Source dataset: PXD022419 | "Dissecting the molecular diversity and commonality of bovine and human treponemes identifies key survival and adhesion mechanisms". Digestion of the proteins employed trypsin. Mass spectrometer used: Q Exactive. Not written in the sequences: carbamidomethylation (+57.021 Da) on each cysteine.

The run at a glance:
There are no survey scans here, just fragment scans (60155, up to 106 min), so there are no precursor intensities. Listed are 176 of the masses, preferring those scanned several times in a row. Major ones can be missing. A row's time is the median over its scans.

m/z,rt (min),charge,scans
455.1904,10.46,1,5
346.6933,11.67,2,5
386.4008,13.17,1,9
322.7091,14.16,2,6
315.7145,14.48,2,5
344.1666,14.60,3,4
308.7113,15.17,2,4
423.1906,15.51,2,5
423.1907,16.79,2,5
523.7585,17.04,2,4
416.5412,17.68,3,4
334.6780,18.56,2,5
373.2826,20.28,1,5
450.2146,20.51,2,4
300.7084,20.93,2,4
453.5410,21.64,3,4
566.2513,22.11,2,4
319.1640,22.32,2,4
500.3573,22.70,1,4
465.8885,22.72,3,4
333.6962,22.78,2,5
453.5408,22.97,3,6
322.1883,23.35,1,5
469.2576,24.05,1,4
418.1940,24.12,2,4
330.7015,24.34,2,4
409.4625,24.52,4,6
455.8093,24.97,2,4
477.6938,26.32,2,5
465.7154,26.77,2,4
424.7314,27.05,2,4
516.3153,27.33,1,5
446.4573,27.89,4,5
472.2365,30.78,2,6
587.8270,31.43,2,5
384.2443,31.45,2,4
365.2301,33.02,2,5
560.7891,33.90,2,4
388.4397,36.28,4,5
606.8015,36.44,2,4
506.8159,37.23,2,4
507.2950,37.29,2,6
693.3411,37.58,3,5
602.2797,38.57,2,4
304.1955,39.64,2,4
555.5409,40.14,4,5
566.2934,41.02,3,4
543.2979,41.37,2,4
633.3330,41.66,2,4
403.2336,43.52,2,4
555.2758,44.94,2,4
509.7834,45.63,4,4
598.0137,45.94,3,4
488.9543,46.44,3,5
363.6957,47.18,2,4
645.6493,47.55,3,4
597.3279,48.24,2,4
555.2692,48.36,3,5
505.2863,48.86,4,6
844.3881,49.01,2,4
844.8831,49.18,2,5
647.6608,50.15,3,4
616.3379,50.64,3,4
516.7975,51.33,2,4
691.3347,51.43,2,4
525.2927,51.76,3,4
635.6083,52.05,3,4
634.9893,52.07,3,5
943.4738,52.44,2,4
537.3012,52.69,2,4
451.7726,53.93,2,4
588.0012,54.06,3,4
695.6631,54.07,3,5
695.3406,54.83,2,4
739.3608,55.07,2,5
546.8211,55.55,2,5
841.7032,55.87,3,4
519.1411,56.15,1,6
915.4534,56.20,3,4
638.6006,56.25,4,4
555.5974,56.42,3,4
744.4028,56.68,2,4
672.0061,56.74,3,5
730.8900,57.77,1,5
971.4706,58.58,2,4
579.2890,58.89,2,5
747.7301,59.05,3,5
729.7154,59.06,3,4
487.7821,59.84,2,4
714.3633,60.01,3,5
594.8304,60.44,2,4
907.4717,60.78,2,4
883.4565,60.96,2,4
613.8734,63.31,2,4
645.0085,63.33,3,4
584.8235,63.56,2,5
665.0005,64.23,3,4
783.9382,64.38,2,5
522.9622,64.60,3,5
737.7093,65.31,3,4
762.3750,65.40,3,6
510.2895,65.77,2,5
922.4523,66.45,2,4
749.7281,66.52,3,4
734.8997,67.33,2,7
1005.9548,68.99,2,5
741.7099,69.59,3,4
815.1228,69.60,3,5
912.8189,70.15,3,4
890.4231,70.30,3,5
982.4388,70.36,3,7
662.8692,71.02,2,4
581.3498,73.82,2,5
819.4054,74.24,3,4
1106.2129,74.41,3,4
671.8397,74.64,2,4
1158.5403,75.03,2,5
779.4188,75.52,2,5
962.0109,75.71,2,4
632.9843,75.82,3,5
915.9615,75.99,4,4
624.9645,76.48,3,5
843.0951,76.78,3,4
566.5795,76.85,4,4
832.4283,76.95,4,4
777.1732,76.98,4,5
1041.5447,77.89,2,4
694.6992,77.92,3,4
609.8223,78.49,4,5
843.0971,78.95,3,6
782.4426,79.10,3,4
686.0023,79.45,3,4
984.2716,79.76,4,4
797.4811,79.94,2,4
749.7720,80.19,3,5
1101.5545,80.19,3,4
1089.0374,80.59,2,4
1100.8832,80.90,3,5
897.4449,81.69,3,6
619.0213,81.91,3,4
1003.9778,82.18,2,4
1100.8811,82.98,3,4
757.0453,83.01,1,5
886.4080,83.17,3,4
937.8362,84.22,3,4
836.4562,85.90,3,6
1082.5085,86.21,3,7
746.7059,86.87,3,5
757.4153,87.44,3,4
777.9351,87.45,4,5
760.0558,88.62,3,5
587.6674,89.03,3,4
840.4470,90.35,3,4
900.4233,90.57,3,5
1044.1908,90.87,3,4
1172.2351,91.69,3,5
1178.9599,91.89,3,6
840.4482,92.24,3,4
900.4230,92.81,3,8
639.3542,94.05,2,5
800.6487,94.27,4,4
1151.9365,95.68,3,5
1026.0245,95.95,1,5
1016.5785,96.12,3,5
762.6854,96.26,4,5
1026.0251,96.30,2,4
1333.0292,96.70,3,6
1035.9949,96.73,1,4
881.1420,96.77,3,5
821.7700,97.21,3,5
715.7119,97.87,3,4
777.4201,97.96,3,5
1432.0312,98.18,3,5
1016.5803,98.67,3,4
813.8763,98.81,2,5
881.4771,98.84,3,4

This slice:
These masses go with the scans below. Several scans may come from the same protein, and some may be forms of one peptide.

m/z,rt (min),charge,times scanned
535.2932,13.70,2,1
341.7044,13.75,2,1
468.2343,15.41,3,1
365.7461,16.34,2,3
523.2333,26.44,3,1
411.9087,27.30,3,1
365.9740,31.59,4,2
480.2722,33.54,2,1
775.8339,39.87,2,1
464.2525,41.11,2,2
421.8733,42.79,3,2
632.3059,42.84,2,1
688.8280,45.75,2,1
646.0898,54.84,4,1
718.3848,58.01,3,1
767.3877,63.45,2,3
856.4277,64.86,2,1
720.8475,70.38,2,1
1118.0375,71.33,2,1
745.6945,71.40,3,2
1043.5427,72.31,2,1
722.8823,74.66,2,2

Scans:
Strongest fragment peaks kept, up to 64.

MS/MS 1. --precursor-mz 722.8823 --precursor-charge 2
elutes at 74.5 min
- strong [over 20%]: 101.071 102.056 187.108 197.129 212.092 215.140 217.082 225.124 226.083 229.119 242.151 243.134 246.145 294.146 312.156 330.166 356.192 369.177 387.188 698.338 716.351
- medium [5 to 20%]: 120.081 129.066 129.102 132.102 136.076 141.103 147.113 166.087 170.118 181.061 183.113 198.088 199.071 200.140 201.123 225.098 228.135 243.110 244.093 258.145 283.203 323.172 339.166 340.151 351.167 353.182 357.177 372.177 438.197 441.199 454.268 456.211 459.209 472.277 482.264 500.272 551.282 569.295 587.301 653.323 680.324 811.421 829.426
Putative peptide: TDLEIQIEELNK, tentative, 55%
Fragment annotation: y1 at 147.113 | b2 at 217.082 | b3 at 330.166 | b4 at 459.209 | y1-H2O at 129.102 | b2-H2O at 199.071 | b3-H2O at 312.156 | b4-H2O at 441.199 | imm Q at 101.071 | imm E at 102.056

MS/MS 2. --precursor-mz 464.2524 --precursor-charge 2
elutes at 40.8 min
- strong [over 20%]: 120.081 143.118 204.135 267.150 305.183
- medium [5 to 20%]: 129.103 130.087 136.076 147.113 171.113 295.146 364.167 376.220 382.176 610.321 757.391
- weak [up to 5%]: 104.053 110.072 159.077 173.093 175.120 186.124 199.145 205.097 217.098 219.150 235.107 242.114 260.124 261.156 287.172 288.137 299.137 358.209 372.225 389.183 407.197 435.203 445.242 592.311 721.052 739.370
Putative peptide: AVFFSATGK, confident, 99%
Fragment annotation: y1 at 147.113 | y2 at 204.135 | y3 at 305.183 | y4 at 376.220 | y6 at 610.321 | y7 at 757.391 | b2 at 171.113 | y1-H2O at 129.103 | y1-NH3 at 130.087 | y2-H2O at 186.124 | y3-H2O at 287.172 | y4-H2O at 358.209 | y5-H2O at 445.242 | y6-H2O at 592.311 | a2 at 143.118 | int(SA) at 159.077 | int(AT) at 173.093 | int(FS-H2O) at 217.098 | int(FS) at 235.107 | int(SAT-H2O) at 242.114 | int(SAT) at 260.124 | int(FF-CO) at 267.150 | int(FF) at 295.146 | int(FFS-H2O) at 364.167 | int(FFS) at 382.176 | int(FSAT) at 407.197 | imm F at 120.081

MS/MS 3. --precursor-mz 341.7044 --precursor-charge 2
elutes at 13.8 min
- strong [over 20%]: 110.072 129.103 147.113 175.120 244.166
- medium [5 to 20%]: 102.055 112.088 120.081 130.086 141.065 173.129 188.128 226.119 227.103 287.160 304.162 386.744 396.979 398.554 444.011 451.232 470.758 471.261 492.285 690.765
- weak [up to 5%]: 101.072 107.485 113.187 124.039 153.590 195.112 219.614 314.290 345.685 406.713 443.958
Putative peptide: none found

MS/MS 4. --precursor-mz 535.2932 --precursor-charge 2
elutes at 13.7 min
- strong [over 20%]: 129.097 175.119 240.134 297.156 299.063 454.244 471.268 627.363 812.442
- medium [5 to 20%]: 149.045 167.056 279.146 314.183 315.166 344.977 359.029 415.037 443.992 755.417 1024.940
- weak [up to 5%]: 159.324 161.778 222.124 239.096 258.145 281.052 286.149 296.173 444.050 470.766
Putative peptide: EKGQGVPAQR, confident, 99%
Fragment annotation: y1 at 175.119 | y4 at 471.268 | y6 at 627.363 | y6²⁺ at 314.183 | y7 at 755.417 | y8 at 812.442 | y9²⁺ at 470.766 | b2 at 258.145 | b3 at 315.166 | y2-NH3 at 286.149 | y4-NH3 at 454.244 | b2-H2O at 240.134 | b3-H2O at 297.156

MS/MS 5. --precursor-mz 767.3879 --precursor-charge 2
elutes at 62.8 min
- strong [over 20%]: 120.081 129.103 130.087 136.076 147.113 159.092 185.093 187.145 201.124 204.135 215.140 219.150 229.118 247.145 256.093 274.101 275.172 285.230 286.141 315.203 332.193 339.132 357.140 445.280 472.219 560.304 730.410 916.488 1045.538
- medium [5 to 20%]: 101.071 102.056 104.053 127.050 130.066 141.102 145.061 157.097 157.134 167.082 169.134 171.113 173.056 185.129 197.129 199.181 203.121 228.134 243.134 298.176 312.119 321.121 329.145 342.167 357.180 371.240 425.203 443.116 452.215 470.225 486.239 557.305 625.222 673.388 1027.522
Putative peptide: unassigned

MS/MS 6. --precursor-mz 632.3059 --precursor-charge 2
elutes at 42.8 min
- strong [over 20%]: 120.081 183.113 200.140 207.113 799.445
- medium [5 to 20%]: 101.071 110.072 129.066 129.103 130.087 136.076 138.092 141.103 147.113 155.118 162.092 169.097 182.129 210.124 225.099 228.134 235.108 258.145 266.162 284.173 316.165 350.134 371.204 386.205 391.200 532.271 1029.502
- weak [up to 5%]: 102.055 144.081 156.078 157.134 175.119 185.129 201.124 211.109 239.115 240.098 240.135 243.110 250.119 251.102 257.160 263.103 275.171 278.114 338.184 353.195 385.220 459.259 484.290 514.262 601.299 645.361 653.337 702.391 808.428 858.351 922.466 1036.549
Putative peptide: SFDDPAFLSHK, confident, 99%
Fragment annotation: y1 at 147.113 | y2 at 284.173 | y3 at 371.204 | y4 at 484.290 | y6 at 702.391 | y7 at 799.445 | y9 at 1029.502 | b2 at 235.108 | b3 at 350.134 | y1-H2O at 129.103 | y1-NH3 at 130.087 | y2-H2O at 266.162 | y3-H2O at 353.195 | a2 at 207.113 | int(PA-CO) at 141.103 | int(PA) at 169.097 | int(LS-H2O) at 183.113 | int(LS) at 201.124 | int(SH) at 225.099 | int(FD) at 263.103 | int(PAF) at 316.165 | int(LSH) at 338.184 | int(PAFLSH) at 653.337 | imm H at 110.072 | imm F at 120.081

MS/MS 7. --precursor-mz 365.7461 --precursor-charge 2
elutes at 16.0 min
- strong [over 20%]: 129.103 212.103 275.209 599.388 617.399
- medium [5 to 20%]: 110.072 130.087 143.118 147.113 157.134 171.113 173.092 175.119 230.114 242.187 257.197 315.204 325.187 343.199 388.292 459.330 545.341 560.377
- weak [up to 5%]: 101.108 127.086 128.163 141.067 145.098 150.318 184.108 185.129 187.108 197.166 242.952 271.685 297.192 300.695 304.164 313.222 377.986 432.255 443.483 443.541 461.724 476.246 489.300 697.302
Putative peptide: LGTALKK, confident, 99%
Fragment annotation: y1 at 147.113 | y2 at 275.209 | y3 at 388.292 | y4 at 459.330 | y5 at 560.377 | y6 at 617.399 | b2 at 171.113 | b4 at 343.199 | y1-H2O at 129.103 | y1-NH3 at 130.087 | y2-H2O at 257.197 | y5-H2O²⁺ at 271.685 | y6-H2O at 599.388 | b4-H2O at 325.187 | a2 at 143.118 | a4 at 315.204 | int(TA-CO) at 145.098 | int(AL-CO) at 157.134 | int(TA) at 173.092 | int(AL) at 185.129 | int(GTA-H2O) at 212.103 | int(GTA) at 230.114 | int(LK) at 242.187 | int(ALK) at 313.222 | imm K at 101.108

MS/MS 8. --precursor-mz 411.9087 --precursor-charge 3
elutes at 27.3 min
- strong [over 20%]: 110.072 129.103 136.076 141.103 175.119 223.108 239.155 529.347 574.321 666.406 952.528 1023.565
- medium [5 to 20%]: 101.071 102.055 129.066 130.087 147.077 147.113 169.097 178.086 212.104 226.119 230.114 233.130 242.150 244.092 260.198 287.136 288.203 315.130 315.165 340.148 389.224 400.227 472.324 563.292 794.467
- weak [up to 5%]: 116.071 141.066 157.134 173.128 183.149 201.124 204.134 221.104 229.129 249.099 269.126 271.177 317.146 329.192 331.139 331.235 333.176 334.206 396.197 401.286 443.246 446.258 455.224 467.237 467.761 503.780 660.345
Putative peptide: IPAGTQHGALIR, confident, 99%
Fragment annotation: y1 at 175.119 | y2 at 288.203 | y3 at 401.286 | y4 at 472.324 | y5 at 529.347 | y6 at 666.406 | y7 at 794.467 | y9 at 952.528 | y10 at 1023.565 | y2-NH3 at 271.177 | y7-NH3²⁺ at 389.224 | y9-H2O²⁺ at 467.761 | y10-NH3²⁺ at 503.780 | a2 at 183.149 | int(AG) at 129.066 | int(PA-CO) at 141.103 | int(PA) at 169.097 | int(TQ-H2O) at 212.104 | int(PAG) at 226.119 | int(TQ) at 230.114 | int(GAL) at 242.150 | int(GTQ-H2O) at 269.126 | int(GTQ) at 287.136 | int(PAGTQ) at 455.224 | imm Q at 101.071 | imm H at 110.072

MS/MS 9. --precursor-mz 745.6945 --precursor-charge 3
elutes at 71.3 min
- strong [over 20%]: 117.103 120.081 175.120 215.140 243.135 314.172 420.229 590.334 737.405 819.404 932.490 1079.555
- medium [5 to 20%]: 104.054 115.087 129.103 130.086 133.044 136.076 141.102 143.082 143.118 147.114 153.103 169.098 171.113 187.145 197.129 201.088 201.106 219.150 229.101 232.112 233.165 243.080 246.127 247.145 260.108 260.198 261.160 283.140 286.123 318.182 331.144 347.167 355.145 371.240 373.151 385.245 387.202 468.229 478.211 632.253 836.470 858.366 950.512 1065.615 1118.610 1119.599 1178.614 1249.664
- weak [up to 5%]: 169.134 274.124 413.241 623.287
Putative peptide: VCPMGSIAADDPANVFGICIK, confident, 99%
Fragment annotation: y1 at 147.114 | y2 at 260.198 | y3 at 420.229 | y5 at 590.334 | y6 at 737.405 | y7 at 836.470 | y8 at 950.512 | y10 at 1118.610 | b2 at 260.108 | b6 at 632.253 | y1-H2O at 129.103 | y1-NH3 at 130.086 | a2 at 232.112 | int(PAN) at 283.140 | int(PMG) at 286.123 | int(FGI) at 318.182 | int(GIC) at 331.144 | int(FGIC) at 478.211 | imm M at 104.054 | imm F at 120.081 | imm C(cam) at 133.044
Looks chimeric with: LEAVFLPVFEGDR, 2+, precursor 746.40. Ions: y1 at 175.120 | b2 at 243.135 | b3 at 314.172 | y3 at 347.167 | b4 at 413.241 | y7 at 819.404 | y8 at 932.490 | y9 at 1079.555 | y11 at 1249.664

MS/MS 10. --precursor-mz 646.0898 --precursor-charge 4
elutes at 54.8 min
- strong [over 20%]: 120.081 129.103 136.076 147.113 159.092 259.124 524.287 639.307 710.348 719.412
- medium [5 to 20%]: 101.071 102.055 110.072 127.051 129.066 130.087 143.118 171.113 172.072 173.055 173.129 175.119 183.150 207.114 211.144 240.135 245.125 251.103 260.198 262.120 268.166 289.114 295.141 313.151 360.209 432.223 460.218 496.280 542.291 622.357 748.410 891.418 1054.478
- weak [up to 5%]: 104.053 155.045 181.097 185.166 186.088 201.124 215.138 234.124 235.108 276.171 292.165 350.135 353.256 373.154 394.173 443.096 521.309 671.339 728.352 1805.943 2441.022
Putative peptide: GNEKLEGYYKPLGLDGQPTNFLK, confident, 99%
Fragment annotation: y1 at 147.113 | y2 at 260.198 | y4 at 521.309 | y5 at 622.357 | y6 at 719.412 | y6²⁺ at 360.209 | b2 at 172.072 | b5 at 542.291 | b6 at 671.339 | b7 at 728.352 | b8 at 891.418 | b9 at 1054.478 | y1-H2O at 129.103 | y1-NH3 at 130.087 | b2-NH3 at 155.045 | b5-H2O at 524.287 | b7-H2O at 710.348 | int(LG-CO) at 143.118 | int(LG) at 171.113 | int(DG) at 173.055 | int(PL-CO) at 183.150 | int(GQ) at 186.088 | int(PL) at 211.144 | int(NF-CO) at 234.124 | int(NF) at 262.120 | int(PLG) at 268.166 | int(YK) at 292.165 | int(PTN-H2O) at 295.141 | int(PTN) at 313.151 | int(EGY) at 350.135 | int(PTNF) at 460.218 | int(PLGLD) at 496.280 | imm Q at 101.071 | imm E at 102.055 | imm F at 120.081 | imm Y at 136.076

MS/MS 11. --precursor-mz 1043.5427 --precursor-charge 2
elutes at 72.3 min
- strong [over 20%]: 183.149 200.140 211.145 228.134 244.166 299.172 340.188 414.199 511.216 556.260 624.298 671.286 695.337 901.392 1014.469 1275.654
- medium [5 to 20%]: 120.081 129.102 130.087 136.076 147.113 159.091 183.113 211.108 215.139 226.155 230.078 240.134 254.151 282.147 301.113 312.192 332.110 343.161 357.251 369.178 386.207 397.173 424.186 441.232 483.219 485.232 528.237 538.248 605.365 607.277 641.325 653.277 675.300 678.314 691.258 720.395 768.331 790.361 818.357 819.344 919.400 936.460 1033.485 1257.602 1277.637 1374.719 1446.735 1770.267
Putative peptide: NLADNLAVPLETDDFTLPK, confident, 99%
Fragment annotation: y1 at 147.113 | y2 at 244.166 | y3 at 357.251 | y5 at 605.365 | y6 at 720.395 | y8 at 936.460 | y11 at 1275.654 | y12 at 1374.719 | b2 at 228.134 | b3 at 299.172 | b4 at 414.199 | b5 at 528.237 | b6 at 641.325 | y1-H2O at 129.102 | y1-NH3 at 130.087 | y2-H2O at 226.155 | b2-NH3 at 211.108 | b3-NH3 at 282.147 | b4-NH3 at 397.173 | b5-NH3 at 511.216 | b6-NH3 at 624.298 | b7-NH3 at 695.337 | a2 at 200.140 | int(PL-CO) at 183.149 | int(PL) at 211.145 | int(TL) at 215.139 | int(DN) at 230.078 | int(ADN) at 301.113 | int(TLP) at 312.192 | int(TDD) at 332.110 | int(PLE) at 340.188 | int(DNL) at 343.161 | int(PLET) at 441.232 | int(PLETD) at 556.260 | int(PLETDD) at 671.286 | imm F at 120.081

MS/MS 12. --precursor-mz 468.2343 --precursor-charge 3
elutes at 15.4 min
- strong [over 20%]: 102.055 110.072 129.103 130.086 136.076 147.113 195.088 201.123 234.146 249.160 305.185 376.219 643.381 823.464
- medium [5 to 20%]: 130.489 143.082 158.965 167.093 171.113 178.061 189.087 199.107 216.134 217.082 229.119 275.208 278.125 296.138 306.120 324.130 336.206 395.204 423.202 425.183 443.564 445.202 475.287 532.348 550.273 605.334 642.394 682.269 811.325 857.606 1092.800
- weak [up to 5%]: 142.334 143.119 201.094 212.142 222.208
Putative peptide: VEGHTSTSEVAASK, confident, 99%
Fragment annotation: y1 at 147.113 | y2 at 234.146 | y3 at 305.185 | y4 at 376.219 | y5 at 475.287 | b2 at 229.119 | b4 at 423.202 | y1-H2O at 129.103 | y1-NH3 at 130.086 | y2-H2O at 216.134 | y11-H2O²⁺ at 550.273 | a2 at 201.123 | a4 at 395.204 | int(GHT-H2O) at 278.125 | int(GHT) at 296.138 | int(EGH-H2O) at 306.120 | int(EGH) at 324.130 | int(EGHT) at 425.183 | imm E at 102.055 | imm H at 110.072

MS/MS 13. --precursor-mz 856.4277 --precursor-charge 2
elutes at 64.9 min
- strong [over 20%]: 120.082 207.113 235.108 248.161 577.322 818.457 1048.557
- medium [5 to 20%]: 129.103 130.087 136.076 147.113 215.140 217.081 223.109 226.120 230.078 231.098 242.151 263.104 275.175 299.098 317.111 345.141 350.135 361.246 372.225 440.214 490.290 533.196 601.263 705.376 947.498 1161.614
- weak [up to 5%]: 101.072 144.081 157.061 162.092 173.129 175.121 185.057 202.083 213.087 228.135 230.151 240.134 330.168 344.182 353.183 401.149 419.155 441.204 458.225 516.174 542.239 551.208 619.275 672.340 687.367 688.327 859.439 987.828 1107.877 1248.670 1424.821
Putative peptide: SFDNSLTELQSELTK, confident, 99%
Fragment annotation: y1 at 147.113 | y2 at 248.161 | y3 at 361.246 | y4 at 490.290 | y5 at 577.322 | y6 at 705.376 | y7 at 818.457 | y8 at 947.498 | y9 at 1048.557 | y10 at 1161.614 | y11 at 1248.670 | b2 at 235.108 | b3 at 350.135 | b5 at 551.208 | y1-H2O at 129.103 | y1-NH3 at 130.087 | y2-H2O at 230.151 | y6-H2O at 687.367 | b5-H2O at 533.196 | a2 at 207.113 | int(NS) at 202.083 | int(TE-H2O) at 213.087 | int(LT) at 215.140 | int(SE) at 217.081 | int(DN) at 230.078 | int(TE) at 231.098 | int(LQ) at 242.151 | int(FD) at 263.104 | int(DNS-H2O) at 299.098 | int(DNS) at 317.111 | int(SEL) at 330.168 | int(LTE) at 344.182 | int(QSE) at 345.141 | int(ELQS) at 458.225 | imm Q at 101.072 | imm F at 120.082

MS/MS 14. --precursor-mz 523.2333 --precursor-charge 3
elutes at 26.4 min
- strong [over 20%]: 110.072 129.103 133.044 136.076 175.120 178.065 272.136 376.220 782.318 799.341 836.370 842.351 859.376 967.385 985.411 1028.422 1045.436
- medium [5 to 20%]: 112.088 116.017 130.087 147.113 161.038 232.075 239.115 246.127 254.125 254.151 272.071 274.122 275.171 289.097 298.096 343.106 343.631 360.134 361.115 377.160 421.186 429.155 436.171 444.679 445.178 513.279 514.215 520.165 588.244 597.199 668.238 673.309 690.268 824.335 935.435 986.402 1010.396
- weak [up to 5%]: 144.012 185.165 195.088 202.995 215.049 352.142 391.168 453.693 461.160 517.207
Putative peptide: CQACLVYCHTGAK, confident, 99%
Fragment annotation: y1 at 147.113 | y3 at 275.171 | y4 at 376.220 | y5 at 513.279 | y6 at 673.309 | y7 at 836.370 | y8 at 935.435 | b2 at 289.097 | b3 at 360.134 | b4 at 520.165 | y1-H2O at 129.103 | y1-NH3 at 130.087 | b2-NH3 at 272.071 | b3-NH3 at 343.106 | a1 at 133.044 | int(YCH) at 461.160 | imm H at 110.072 | imm Y at 136.076

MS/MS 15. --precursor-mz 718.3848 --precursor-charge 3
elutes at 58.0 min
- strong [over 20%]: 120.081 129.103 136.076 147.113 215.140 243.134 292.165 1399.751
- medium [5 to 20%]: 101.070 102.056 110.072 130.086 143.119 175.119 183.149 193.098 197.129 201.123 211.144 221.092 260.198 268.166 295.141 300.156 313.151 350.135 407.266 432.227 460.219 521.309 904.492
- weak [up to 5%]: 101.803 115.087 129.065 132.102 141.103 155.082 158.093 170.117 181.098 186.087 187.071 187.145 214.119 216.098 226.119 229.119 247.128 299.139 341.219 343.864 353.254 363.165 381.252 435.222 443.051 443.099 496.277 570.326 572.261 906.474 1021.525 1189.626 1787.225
Relative to scan 10, the neutral mass is about 428.20 Da lighter. Recurring here: that scan's y1, y2 and y4. Moved by the same mass: scan 10's b6 to 243.134 (b2 here), b7 to 300.156 (b3 here).
Putative peptide: LEGYYKPLGLDGQPTNFLK, confident, 99%
Fragment annotation: y1 at 147.113 | y2 at 260.198 | y3 at 407.266 | y4 at 521.309 | y8 at 904.492 | y11 at 1189.626 | y13 at 1399.751 | b2 at 243.134 | b3 at 300.156 | y1-H2O at 129.103 | y1-NH3 at 130.086 | a2 at 215.140 | int(GQ-CO) at 158.093 | int(PL-CO) at 183.149 | int(GQ) at 186.087 | int(EG) at 187.071 | int(GY-CO) at 193.098 | int(LD-CO) at 201.123 | int(PL) at 211.144 | int(TN) at 216.098 | int(GY) at 221.092 | int(QP) at 226.119 | int(LD) at 229.119 | int(PLG) at 268.166 | int(YK) at 292.165 | int(PTN-H2O) at 295.141 | int(PTN) at 313.151 | int(EGY) at 350.135 | int(TNF) at 363.165 | int(PLGL) at 381.252 | int(PTNF) at 460.219 | int(PLGLD) at 496.277 | imm Q at 101.070 | imm E at 102.056 | imm F at 120.081 | imm Y at 136.076

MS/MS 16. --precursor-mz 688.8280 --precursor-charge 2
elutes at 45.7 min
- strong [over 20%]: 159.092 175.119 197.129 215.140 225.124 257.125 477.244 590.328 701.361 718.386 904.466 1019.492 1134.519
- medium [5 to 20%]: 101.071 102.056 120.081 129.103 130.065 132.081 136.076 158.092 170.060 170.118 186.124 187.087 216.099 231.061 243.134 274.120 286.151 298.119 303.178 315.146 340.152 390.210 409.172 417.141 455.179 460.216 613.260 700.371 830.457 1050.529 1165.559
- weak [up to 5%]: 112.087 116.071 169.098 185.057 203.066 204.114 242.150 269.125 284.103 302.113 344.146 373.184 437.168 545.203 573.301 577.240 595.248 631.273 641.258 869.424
Putative peptide: EIDDWQLSSQR, confident, 99%
Fragment annotation: y1 at 175.119 | y2 at 303.178 | y3 at 390.210 | y4 at 477.244 | y5 at 590.328 | y6 at 718.386 | y7 at 904.466 | y8 at 1019.492 | y9 at 1134.519 | b2 at 243.134 | y1-NH3 at 158.092 | y2-NH3 at 286.151 | y3-NH3 at 373.184 | y4-NH3 at 460.216 | y5-NH3 at 573.301 | y6-H2O at 700.371 | y6-NH3 at 701.361 | b2-H2O at 225.124 | b3-H2O at 340.152 | b4-H2O at 455.179 | b5-H2O at 641.258 | a1 at 102.056 | a2 at 215.140 | int(DD-CO) at 203.066 | int(SQ) at 216.099 | int(DD) at 231.061 | int(QL) at 242.150 | int(DW-CO) at 274.120 | int(DW) at 302.113 | int(WQ) at 315.146 | int(IDD) at 344.146 | int(DDW) at 417.141 | int(DDWQ) at 545.203 | imm Q at 101.071 | imm R-NH3 at 112.087 | imm W at 159.092

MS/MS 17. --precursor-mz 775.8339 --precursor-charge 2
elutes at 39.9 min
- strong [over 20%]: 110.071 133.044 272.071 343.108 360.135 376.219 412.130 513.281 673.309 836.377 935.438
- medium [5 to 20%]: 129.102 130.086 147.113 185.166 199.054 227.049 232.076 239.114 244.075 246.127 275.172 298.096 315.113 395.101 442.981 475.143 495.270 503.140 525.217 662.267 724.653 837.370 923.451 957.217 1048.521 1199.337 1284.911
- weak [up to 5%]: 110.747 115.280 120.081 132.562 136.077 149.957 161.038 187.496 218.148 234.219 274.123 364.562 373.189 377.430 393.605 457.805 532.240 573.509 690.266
Against scan 14, this peptide measures about 17.02 Da lighter. The peaks in common include scan 14's y1, y3, y4, y5, y6, y7 and y8. Shifted by that mass: that scan's b2 to 272.071, b3 to 343.108, b4 to 503.140.
Putative peptide: CQ[-17.0265]ACLVYCHTGAK, leaning, 75%
Fragment annotation: y1 at 147.113 | y2 at 218.148 | y3 at 275.172 | y4 at 376.219 | y5 at 513.281 | y6 at 673.309 | y7 at 836.377 | y8 at 935.438 | y9 at 1048.521 | b2 at 272.071 | b3 at 343.108 | b4 at 503.140 | y1-H2O at 129.102 | y1-NH3 at 130.086 | y5-H2O at 495.270 | a1 at 133.044 | a2 at 244.075 | a3 at 315.113 | a4 at 475.143 | int(AC) at 232.076 | int(HT) at 239.114 | int(CL-CO) at 246.127 | int(CL) at 274.123 | int(CH) at 298.096 | int(CLV) at 373.189 | imm H at 110.071 | imm Y at 136.077

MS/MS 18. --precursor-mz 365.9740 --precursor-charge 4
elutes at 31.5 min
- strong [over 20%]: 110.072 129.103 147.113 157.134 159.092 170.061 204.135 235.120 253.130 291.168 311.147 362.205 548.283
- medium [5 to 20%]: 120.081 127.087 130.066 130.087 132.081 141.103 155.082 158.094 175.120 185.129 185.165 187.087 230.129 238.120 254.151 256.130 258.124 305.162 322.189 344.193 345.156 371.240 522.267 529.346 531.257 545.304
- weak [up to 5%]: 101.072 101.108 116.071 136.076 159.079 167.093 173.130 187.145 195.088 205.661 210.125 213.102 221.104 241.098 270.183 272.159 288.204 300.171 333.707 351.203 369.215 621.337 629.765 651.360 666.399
Compared with scan 8, this peptide measures about 227.16 Da heavier. Recurring here: scan 8's y1, y2 and y5.
Putative peptide: VKIPAGTQHGALIR, fairly confident, 90%
Fragment annotation: y1 at 175.120 | y2 at 288.204 | y5 at 529.346 | y6²⁺ at 333.707 | y1-NH3 at 158.094 | imm Q at 101.072 | imm K at 101.108 | imm H at 110.072

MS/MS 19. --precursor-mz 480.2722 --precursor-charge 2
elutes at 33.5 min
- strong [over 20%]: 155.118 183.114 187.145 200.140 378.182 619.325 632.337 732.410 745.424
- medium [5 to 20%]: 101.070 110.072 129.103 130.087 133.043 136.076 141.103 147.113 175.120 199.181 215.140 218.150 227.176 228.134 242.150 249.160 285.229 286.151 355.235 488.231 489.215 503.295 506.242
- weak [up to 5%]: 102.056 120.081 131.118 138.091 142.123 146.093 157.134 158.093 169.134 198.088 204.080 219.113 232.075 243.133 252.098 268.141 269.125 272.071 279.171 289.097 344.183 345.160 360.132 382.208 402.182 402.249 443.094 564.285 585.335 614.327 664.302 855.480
Putative peptide: NIILQCAK, confident, 99%
Fragment annotation: y1 at 147.113 | y2 at 218.150 | y3 at 378.182 | y4 at 506.242 | y5 at 619.325 | y6 at 732.410 | b2 at 228.134 | y1-H2O at 129.103 | y1-NH3 at 130.087 | y4-H2O at 488.231 | y4-NH3 at 489.215 | a2 at 200.140 | int(ILQ) at 355.235 | int(QCA) at 360.132 | int(LQC) at 402.182 | imm Q at 101.070 | imm C(cam) at 133.043

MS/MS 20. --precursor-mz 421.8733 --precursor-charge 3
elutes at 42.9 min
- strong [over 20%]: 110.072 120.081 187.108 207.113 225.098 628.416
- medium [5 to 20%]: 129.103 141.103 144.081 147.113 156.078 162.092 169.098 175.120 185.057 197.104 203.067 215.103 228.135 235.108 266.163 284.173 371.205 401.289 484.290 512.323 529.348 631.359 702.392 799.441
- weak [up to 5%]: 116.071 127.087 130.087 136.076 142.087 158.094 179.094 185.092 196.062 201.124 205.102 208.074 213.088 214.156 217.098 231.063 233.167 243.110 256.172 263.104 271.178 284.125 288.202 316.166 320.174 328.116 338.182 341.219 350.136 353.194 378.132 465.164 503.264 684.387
The same neutral mass as scan 6, in a different charge state and at about the same time. The peaks in common include scan 6's b2, b3, y1, y2, y3, y4, y6 and y7.
Putative peptide: SFDDPAFLSHK, confident, 99%
Fragment annotation: y1 at 147.113 | y2 at 284.173 | y3 at 371.205 | y4 at 484.290 | y5 at 631.359 | y6 at 702.392 | y7 at 799.441 | b2 at 235.108 | b3 at 350.136 | b4 at 465.164 | y1-H2O at 129.103 | y1-NH3 at 130.087 | y2-H2O at 266.163 | y3-H2O at 353.194 | y6-H2O at 684.387 | b2-H2O at 217.098 | a2 at 207.113 | int(PA-CO) at 141.103 | int(PA) at 169.098 | int(DP-CO) at 185.092 | int(SH-CO) at 197.104 | int(LS) at 201.124 | int(DD-CO) at 203.067 | int(DP) at 213.088 | int(SH) at 225.098 | int(DD) at 231.063 | int(FD) at 263.104 | int(DPA) at 284.125 | int(PAF) at 316.166 | int(LSH-H2O) at 320.174 | int(DDP) at 328.116 | int(LSH) at 338.182 | int(FDD) at 378.132 | imm H at 110.072 | imm F at 120.081

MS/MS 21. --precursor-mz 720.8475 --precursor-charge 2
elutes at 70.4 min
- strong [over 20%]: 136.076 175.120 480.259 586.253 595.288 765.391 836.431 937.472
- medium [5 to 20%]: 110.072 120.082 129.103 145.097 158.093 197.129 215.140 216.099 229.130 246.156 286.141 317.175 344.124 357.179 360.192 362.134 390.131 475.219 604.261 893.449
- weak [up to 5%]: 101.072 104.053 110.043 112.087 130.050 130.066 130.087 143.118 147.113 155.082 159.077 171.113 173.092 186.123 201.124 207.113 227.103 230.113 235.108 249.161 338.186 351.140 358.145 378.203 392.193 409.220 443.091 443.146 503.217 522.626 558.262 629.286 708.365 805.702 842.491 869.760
Putative peptide: none found

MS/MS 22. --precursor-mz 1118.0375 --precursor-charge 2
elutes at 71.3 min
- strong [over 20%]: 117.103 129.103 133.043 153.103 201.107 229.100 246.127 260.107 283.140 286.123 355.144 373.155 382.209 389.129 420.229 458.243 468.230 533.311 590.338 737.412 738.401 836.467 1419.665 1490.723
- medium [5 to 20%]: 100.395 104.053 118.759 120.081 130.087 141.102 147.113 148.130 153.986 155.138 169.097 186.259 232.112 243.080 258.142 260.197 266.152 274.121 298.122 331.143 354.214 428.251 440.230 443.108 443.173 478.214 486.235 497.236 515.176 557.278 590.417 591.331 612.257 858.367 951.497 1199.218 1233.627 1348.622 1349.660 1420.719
The same neutral mass as scan 9, at another charge and at about the same time. The peaks in common include that scan's b2, y1, y2, y3, y5, y6 and y7.
Putative peptide: VCPMGSIAADDPANVFGICIK, confident, 99%
Fragment annotation: y1 at 147.113 | y2 at 260.197 | y3 at 420.229 | y4 at 533.311 | y5 at 590.338 | y6 at 737.412 | y7 at 836.467 | y11 at 1233.627 | y14 at 1490.723 | b2 at 260.107 | y1-H2O at 129.103 | y1-NH3 at 130.087 | a2 at 232.112 | int(GSI) at 258.142 | int(PAN) at 283.140 | int(PMG) at 286.123 | int(GIC) at 331.143 | int(PMGS) at 373.155 | int(PANV) at 382.209 | int(CPM) at 389.129 | int(FGIC) at 478.214 | int(PMGSI) at 486.235 | int(PMGSIA) at 557.278 | imm M at 104.053 | imm F at 120.081 | imm C(cam) at 133.043

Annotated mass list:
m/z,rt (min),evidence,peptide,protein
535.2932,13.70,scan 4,EKGQGVPAQR,dnaJ
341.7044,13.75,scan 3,unassigned,-
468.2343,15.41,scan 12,VEGHTSTSEVAASK,motB
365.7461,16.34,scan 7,LGTALKK,motB
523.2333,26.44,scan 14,CQACLVYCHTGAK,Ferredoxin (A0AAE6IV02)
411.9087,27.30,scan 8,IPAGTQHGALIR,dnaJ
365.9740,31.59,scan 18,VKIPAGTQHGALIR,dnaJ
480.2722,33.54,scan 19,NIILQCAK,Ferredoxin (A0AAE6IV02)
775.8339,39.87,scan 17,CQ[-17.0265]ACLVYCHTGAK (uncertain),"Ferredoxin (A0AAE6IV02), if the peptide is right"
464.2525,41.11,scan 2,AVFFSATGK,Ferredoxin (A0AAE6IV02)
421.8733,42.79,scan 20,SFDDPAFLSHK,Ferredoxin (A0AAE6IV02)
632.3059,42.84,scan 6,SFDDPAFLSHK,Ferredoxin (A0AAE6IV02)
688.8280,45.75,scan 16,EIDDWQLSSQR,motB
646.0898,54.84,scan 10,GNEKLEGYYKPLGLDGQPTNFLK,Ferredoxin (A0AAE6IV02)
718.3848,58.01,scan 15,LEGYYKPLGLDGQPTNFLK,Ferredoxin (A0AAE6IV02)
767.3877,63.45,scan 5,unassigned,-
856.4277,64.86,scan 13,SFDNSLTELQSELTK,Ferredoxin (A0AAE6IV02)
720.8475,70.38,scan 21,unassigned,-
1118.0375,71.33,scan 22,VCPMGSIAADDPANVFGICIK,Ferredoxin (A0AAE6IV02)
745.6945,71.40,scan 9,VCPMGSIAADDPANVFGICIK,Ferredoxin (A0AAE6IV02)
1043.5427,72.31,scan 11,NLADNLAVPLETDDFTLPK,Ferredoxin (A0AAE6IV02)
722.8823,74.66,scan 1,TDLEIQIEELNK (uncertain),-

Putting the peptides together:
- Scans 2, 6, 9, 10, 11, 13, 14, 15, 19, 20 and 22: 9 peptides of Ferredoxin (FUT82_13115, A0AAE6IV02, Treponema phagedenis). These scans cover residues 9-17, 20-46, 100-114, 171-193 and 212-256 of its 273 residues. Scan 17 may belong here too.
- Scans 4, 8 and 18: 3 peptides of Chaperone protein DnaJ (dnaJ, A0A0B7GUY6, Treponema phagedenis). These scans cover residues 305-328 of its 374 residues.
- Scans 7, 12 and 16: 3 peptides of MotB (motB, Q56332, Treponema phagedenis). These scans cover residues 86-92 and 160-184 of its 238 residues.